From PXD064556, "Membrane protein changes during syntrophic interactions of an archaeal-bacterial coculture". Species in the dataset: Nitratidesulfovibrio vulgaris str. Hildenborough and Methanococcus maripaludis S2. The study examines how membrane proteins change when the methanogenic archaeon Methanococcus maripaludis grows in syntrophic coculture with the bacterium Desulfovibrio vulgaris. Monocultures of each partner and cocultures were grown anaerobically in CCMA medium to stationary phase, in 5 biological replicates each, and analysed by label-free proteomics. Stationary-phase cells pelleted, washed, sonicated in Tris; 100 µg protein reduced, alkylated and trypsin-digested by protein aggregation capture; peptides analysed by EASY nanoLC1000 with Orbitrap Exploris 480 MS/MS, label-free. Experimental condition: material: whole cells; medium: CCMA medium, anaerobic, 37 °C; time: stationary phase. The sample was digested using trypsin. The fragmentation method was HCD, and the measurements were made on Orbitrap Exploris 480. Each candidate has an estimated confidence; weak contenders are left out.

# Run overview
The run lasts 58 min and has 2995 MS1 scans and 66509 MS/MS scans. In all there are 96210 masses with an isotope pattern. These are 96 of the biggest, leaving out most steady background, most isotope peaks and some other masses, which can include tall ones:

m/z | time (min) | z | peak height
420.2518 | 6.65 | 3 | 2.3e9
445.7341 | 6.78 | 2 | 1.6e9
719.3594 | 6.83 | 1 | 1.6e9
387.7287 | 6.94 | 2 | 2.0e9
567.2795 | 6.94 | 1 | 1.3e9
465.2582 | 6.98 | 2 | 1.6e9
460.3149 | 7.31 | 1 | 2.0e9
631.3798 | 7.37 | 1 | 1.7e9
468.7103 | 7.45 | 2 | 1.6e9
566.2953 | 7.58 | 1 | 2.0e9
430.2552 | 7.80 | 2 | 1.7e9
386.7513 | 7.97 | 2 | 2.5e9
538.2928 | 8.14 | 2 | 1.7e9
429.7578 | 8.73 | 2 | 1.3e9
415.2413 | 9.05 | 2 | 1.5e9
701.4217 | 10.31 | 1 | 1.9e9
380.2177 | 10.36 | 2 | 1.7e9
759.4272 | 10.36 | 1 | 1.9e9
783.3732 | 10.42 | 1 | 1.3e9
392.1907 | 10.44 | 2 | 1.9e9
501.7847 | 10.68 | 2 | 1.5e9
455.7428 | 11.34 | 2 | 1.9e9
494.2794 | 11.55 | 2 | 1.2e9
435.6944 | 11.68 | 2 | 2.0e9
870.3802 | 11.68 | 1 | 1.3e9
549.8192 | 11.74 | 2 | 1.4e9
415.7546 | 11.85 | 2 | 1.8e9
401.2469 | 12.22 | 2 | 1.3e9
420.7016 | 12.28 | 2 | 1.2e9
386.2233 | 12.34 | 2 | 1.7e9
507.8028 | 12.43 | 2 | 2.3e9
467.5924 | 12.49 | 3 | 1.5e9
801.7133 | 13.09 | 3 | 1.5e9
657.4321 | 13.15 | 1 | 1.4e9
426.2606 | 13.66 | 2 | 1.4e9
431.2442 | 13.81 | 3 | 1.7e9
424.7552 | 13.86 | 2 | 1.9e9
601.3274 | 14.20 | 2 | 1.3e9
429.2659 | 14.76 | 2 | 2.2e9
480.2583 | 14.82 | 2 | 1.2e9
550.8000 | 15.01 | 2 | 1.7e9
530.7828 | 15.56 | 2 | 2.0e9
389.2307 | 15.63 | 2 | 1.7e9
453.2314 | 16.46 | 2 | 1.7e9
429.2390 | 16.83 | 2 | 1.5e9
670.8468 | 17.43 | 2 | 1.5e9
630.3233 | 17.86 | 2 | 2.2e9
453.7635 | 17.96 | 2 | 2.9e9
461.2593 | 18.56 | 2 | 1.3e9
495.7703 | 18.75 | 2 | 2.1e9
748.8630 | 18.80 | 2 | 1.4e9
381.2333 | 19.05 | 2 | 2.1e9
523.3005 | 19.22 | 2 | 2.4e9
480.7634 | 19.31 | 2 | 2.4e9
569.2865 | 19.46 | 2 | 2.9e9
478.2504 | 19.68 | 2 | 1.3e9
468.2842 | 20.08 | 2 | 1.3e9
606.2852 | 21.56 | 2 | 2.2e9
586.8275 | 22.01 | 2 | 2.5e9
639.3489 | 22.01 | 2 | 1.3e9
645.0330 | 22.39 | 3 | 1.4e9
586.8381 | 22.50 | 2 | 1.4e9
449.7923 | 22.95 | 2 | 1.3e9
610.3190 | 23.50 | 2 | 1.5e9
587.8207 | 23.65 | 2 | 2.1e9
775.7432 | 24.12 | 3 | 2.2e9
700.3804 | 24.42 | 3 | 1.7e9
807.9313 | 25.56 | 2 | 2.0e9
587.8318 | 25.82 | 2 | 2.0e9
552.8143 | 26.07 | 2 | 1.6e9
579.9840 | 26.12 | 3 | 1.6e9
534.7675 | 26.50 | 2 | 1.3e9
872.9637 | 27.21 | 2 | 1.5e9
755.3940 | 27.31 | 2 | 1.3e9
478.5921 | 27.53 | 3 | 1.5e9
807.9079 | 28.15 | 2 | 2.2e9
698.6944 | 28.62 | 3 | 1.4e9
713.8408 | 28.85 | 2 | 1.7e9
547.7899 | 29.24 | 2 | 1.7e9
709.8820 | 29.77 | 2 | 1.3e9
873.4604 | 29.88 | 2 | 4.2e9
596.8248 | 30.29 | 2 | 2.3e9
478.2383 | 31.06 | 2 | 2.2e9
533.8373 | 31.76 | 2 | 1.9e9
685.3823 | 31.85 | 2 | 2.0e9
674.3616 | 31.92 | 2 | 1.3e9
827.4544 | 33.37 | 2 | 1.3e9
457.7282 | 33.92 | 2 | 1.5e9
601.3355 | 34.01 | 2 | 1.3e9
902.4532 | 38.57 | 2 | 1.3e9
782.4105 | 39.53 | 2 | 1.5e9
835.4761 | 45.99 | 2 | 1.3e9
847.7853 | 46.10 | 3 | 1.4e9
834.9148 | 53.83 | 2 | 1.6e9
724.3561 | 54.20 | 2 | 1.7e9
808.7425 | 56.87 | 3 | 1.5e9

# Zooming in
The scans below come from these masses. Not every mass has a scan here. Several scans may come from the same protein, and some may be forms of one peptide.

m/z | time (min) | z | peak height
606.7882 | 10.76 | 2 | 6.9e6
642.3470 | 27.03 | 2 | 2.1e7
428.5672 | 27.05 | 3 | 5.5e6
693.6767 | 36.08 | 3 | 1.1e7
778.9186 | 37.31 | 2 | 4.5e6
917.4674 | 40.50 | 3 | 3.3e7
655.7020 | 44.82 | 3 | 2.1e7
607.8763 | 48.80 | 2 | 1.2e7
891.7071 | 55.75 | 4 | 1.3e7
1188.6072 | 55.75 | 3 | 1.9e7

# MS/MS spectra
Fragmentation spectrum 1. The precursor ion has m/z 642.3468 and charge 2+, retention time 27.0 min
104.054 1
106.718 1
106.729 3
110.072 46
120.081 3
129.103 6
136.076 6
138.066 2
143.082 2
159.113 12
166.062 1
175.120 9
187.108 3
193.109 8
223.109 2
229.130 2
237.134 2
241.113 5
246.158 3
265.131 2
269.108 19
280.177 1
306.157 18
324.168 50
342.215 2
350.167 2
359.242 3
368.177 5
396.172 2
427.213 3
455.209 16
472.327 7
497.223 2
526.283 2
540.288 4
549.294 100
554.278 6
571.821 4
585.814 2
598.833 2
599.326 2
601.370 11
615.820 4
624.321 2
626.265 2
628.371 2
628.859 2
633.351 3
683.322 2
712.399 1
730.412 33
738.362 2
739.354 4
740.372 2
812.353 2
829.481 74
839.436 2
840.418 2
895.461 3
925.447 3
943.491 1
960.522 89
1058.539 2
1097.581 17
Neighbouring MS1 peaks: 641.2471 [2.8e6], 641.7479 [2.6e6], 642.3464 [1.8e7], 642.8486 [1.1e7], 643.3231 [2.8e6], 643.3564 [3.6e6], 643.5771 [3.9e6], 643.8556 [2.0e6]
Annotation:
175.120  y1+
246.158  y2+
359.242  y3+
472.327  y4+
601.370  y5+
730.412  y6+
829.481  y7+
960.522  y8+
1097.581  y9+
549.294  y9++
598.833  y10++
187.108  b2+
324.168  b3+
455.209  b4+
554.278  b5+
683.322  b6+
925.447  b8+
229.130  y2-NH3+
342.215  y3-NH3+
712.399  y6-H2O+
943.491  y8-NH3+
540.288  y9-H2O++
306.157  b3-H2O+
159.113  a2+
427.213  a4+
526.283  a5+
237.134  int. VH
241.113  int. HM-CO
269.108  int. HM
368.177  int. VHM
497.223  int. HMVE
104.054  Imm-M
110.072  Imm-H
First choice: SVHMVEEILAR
Estimated confidence: very strong
Other possibilities: none found

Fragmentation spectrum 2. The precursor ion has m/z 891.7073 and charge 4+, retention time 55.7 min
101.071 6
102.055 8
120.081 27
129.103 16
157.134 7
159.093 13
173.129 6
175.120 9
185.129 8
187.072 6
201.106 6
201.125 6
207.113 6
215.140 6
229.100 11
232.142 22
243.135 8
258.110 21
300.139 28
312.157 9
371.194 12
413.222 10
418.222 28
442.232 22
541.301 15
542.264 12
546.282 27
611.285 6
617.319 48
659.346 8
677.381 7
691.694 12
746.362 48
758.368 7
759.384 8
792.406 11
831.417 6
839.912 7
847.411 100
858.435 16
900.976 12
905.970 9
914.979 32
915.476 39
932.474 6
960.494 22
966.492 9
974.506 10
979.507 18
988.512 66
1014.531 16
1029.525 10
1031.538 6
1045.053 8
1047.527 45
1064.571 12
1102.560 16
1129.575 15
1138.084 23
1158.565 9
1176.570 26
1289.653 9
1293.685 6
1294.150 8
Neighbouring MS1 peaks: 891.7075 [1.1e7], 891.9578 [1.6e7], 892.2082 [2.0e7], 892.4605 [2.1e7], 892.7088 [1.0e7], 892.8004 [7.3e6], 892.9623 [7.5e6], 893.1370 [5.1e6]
Annotation:
175.120  y1+
232.142  y2+
418.222  y3+
546.282  y4+
617.319  y5+
746.362  y6+
847.411  y7+
960.494  y8+
1047.527  y9+
1176.570  y10+
1289.653  y11+
974.506  y17++
187.072  b2+
258.110  b3+
371.194  b4+
442.232  b5+
541.301  b6+
1014.531  b10+
858.435  b16++
914.979  b17++
988.512  b18++
659.346  b18+++
691.694  b19+++
1102.560  b20++
1138.084  b21++
1029.525  y9-H2O+
1158.565  y10-H2O+
905.970  b17-H2O++
979.507  b18-H2O++
1294.150  b24-NH3++
157.134  int. AL-CO
173.129  int. TV-CO
185.129  int. AL
201.106  int. PM-CO
201.125  int. TV
215.140  int. LT
229.100  int. PM
243.135  int. LE
300.139  int. PMA
413.222  int. PMAL
542.264  int. PMALE
101.071  Imm-Q
102.055  Imm-E
120.081  Imm-F
159.093  Imm-W
915.476  b17++ 13C
First choice: DAALAVKDMVDKEETVLFPMALESLTEAQWGR
Estimated confidence: very strong
Other possibilities: none found

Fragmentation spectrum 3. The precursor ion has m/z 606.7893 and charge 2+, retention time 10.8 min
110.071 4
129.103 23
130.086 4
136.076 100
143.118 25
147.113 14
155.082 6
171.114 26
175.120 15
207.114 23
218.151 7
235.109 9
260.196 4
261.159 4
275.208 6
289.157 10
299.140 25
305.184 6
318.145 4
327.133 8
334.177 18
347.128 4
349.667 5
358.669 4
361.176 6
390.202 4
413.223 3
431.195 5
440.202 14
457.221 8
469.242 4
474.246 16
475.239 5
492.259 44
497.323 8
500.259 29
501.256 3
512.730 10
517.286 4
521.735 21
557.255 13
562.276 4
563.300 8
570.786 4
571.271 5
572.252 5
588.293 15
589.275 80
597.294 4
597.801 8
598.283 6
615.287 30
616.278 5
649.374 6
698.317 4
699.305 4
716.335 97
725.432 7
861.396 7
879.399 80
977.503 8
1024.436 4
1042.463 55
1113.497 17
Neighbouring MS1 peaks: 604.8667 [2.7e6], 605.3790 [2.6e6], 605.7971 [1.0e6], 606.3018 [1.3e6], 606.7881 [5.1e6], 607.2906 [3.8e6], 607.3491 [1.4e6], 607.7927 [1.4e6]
Annotation:
175.120  y1+
413.223  y3+
500.259  y4+
615.287  y5+
716.335  y6+
358.669  y6++
879.399  y7+
440.202  y7++
1042.463  y8+
521.735  y8++
1113.497  y9+
557.255  y9++
171.114  b2+
334.177  b3+
598.283  b5+
299.140  y5-H2O++
698.317  y6-H2O+
699.305  y6-NH3+
349.667  y6-H2O++
861.396  y7-H2O+
431.195  y7-H2O++
512.730  y8-H2O++
143.118  a2+
207.114  int. AY-CO
235.109  int. AY
327.133  int. YY
110.071  Imm-H
136.076  Imm-Y
First choice: VAYYTDSTHR
Estimated confidence: very strong
Other possibilities: none found

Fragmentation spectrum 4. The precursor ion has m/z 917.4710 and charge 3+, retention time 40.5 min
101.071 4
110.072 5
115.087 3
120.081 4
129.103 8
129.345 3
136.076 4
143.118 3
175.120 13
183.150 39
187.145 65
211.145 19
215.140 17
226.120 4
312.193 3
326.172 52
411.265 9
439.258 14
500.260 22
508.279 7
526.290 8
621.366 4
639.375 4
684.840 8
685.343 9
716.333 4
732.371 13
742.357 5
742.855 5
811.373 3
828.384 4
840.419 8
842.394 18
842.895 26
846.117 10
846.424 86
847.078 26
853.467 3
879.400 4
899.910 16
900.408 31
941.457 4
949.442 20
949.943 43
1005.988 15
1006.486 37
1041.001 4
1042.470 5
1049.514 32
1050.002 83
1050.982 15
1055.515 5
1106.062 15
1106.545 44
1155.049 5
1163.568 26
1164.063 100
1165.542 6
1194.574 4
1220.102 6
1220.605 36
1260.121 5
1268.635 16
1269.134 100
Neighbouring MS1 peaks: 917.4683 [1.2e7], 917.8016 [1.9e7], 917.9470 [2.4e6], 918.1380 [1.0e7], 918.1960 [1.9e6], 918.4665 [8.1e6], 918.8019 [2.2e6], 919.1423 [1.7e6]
Relative to scan 3, this peptide measures about 1537.83 Da heavier. The peaks in common include that scan's y1+, y4+, y6+, y7+ and y8+.
Annotation:
175.120  y1+
500.260  y4+
716.333  y6+
879.400  y7+
1042.470  y8+
684.840  y11++
742.357  y12++
842.394  y14++
899.910  y15++
949.442  y16++
1005.988  y17++
1049.514  y18++
1163.568  y20++
1268.635  y22++
215.140  b2+
312.193  b3+
1220.102  b22++
1194.574  y10-H2O+
1041.001  y18-NH3++
1155.049  y20-NH3++
1260.121  y22-NH3++
187.145  a2+
326.172  int. PLD
439.258  int. LPLD
526.290  int. PLDLS
639.375  int. PLDLSL
110.072  Imm-H
136.076  Imm-Y
685.343  y11++ 13C
742.855  y12++ 13C
842.895  y14++ 13C
900.408  y15++ 13C
949.943  y16++ 13C
First choice: TLPLDLSLVDAEDRVAYYTDSTHR
Estimated confidence: strong
Other possibilities: none found

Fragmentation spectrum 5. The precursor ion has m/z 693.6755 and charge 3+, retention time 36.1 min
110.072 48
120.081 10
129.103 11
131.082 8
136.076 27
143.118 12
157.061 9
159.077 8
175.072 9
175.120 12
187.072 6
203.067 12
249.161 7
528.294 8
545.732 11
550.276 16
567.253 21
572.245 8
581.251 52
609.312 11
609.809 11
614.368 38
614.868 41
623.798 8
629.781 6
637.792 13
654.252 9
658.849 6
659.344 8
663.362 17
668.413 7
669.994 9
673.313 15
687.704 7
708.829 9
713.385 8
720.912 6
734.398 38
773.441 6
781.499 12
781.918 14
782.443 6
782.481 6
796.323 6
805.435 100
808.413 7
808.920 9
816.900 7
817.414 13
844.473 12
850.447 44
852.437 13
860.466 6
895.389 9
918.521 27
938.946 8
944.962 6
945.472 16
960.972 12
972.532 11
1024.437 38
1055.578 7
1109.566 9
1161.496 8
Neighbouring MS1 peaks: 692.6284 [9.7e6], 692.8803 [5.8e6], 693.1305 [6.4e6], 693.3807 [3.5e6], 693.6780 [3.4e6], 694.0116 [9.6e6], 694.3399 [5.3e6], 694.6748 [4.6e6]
Annotation:
175.120  y1+
550.276  y4+
663.362  y5+
734.398  y6+
805.435  y7+
918.521  y8+
1055.578  y9+
528.294  y9++
713.385  y13++
781.918  y14++
960.972  y18++
669.994  y19+++
159.077  b2+
654.252  b7+
796.323  b9+
895.389  b10+
1024.437  b11+
1161.496  b12+
581.251  b12++
637.792  b13++
673.313  b14++
708.829  b15++
808.920  y15-NH3++
572.245  b12-H2O++
131.082  a2+
187.072  int. DA
110.072  Imm-H
120.081  Imm-F
First choice: ASGDDAHAAVEHIAALFNNR
Estimated confidence: very strong
Other possibilities: none found

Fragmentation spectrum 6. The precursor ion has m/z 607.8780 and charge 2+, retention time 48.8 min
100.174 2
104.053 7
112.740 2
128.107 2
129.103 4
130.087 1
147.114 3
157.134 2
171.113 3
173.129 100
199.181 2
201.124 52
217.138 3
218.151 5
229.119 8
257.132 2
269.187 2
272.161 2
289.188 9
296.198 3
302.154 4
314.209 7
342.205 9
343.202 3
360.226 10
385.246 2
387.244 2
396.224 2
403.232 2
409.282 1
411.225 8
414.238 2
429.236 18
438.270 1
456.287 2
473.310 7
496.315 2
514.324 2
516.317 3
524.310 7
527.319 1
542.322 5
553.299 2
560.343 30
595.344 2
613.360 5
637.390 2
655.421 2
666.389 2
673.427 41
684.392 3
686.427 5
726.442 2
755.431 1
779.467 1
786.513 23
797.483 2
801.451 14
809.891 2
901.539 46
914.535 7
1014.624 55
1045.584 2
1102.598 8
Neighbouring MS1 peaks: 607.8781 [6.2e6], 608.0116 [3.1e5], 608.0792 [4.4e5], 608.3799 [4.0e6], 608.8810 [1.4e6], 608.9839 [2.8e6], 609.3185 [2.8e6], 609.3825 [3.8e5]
Annotation:
147.114  y1+
218.151  y2+
289.188  y3+
360.226  y4+
473.310  y5+
560.343  y6+
673.427  y7+
786.513  y8+
901.539  y9+
1014.624  y10+
201.124  b2+
314.209  b3+
429.236  b4+
542.322  b5+
129.103  y1-H2O+
130.087  y1-NH3+
272.161  y3-NH3+
343.202  y4-NH3+
456.287  y5-NH3+
655.421  y7-H2O+
385.246  y8-NH3++
296.198  b3-H2O+
411.225  b4-H2O+
524.310  b5-H2O+
637.390  b6-H2O+
173.129  a2+
514.324  a5+
229.119  int. LD
342.205  int. ILD
First choice: SILDILSLAAAK
Estimated confidence: very strong
Other possibilities: none found

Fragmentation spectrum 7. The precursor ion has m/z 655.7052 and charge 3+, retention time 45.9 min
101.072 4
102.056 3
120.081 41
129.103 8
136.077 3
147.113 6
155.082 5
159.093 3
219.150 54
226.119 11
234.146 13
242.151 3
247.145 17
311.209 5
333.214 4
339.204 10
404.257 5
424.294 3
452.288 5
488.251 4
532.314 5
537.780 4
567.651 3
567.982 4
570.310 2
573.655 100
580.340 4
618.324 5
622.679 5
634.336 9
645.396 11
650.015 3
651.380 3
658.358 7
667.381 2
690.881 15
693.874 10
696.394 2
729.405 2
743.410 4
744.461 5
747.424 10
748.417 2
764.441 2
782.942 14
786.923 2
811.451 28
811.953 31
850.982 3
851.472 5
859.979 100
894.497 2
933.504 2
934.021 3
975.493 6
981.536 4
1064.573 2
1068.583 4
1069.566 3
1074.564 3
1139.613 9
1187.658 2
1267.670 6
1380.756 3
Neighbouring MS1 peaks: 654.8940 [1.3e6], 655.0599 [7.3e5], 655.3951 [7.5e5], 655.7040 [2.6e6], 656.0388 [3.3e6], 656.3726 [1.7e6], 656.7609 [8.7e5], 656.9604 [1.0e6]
Annotation: none
First choice: unknown

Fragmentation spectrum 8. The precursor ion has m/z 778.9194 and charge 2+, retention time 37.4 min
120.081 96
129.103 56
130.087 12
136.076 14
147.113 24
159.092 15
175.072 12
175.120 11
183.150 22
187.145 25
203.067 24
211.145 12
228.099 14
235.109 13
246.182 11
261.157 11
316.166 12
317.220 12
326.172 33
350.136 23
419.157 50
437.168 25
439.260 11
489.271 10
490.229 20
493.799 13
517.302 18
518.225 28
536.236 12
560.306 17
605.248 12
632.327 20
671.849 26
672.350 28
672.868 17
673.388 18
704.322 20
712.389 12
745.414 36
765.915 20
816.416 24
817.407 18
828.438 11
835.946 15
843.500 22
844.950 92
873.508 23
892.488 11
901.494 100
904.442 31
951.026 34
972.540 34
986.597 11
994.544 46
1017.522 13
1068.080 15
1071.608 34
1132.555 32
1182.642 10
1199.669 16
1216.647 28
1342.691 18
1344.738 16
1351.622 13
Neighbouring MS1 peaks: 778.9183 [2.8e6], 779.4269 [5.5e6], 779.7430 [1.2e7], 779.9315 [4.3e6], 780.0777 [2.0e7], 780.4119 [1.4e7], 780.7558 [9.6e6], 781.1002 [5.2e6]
Annotation:
175.120  y1+
490.229  y4+
605.248  y5+
704.322  y6+
817.407  y7+
904.442  y8+
1017.522  y9+
1132.555  y10+
1342.691  y12+
671.849  y12++
187.145  a2+
672.350  y12++ 13C
First choice: TLPLDLSLVDAEDR
Estimated confidence: strong
Other possibilities: none found
Probable second peptide in the scan: SDFSVIGTWKDDIKIDAEAVK, 3+, precursor 779.74. Ions: y1+ 147.113, b2+ 203.067, y2+ 246.182, y3+ 317.220, b3+ 350.136, b4+ 437.168, y5+ 517.302, b5+ 536.236, y6+ 632.327, y7+ 745.414, y8+ 873.508, y9+ 986.597, y11+ 1216.647, y12+ 1344.738, b12+ 1351.622

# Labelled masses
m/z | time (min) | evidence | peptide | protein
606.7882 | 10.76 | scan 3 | VAYYTDSTHR | Sensory box protein (Q728L3)
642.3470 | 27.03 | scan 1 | SVHMVEEILAR | Sensory box protein (Q728L3)
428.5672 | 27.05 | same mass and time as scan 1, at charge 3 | SVHMVEEILAR | Sensory box protein (Q728L3)
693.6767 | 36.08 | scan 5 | ASGDDAHAAVEHIAALFNNR | ptsH
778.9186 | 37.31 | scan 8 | TLPLDLSLVDAEDR | Sensory box protein (Q728L3)
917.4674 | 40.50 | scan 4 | TLPLDLSLVDAEDRVAYYTDSTHR | Sensory box protein (Q728L3)
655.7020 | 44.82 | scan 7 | not assigned | -
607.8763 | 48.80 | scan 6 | SILDILSLAAAK | ptsH
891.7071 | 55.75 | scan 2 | DAALAVKDMVDKEETVLFPMALESLTEAQWGR | Sensory box protein (Q728L3)
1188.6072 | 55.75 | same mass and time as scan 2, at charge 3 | DAALAVKDMVDKEETVLFPMALESLTEAQWGR | Sensory box protein (Q728L3)

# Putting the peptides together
- Scans 1, 2, 3, 4 and 8: 5 peptides of Sensory box protein (DVU_2590, Q728L3, Nitratidesulfovibrio vulgaris). These scans cover residues 315-346, 407-430 and 451-461 of its 521 residues.
- Scans 5 and 6: 2 peptides of Phosphocarrier protein HPr (ptsH, Q72DU9, Nitratidesulfovibrio vulgaris). These scans cover residues 45-56 and 64-83 of its 86 residues.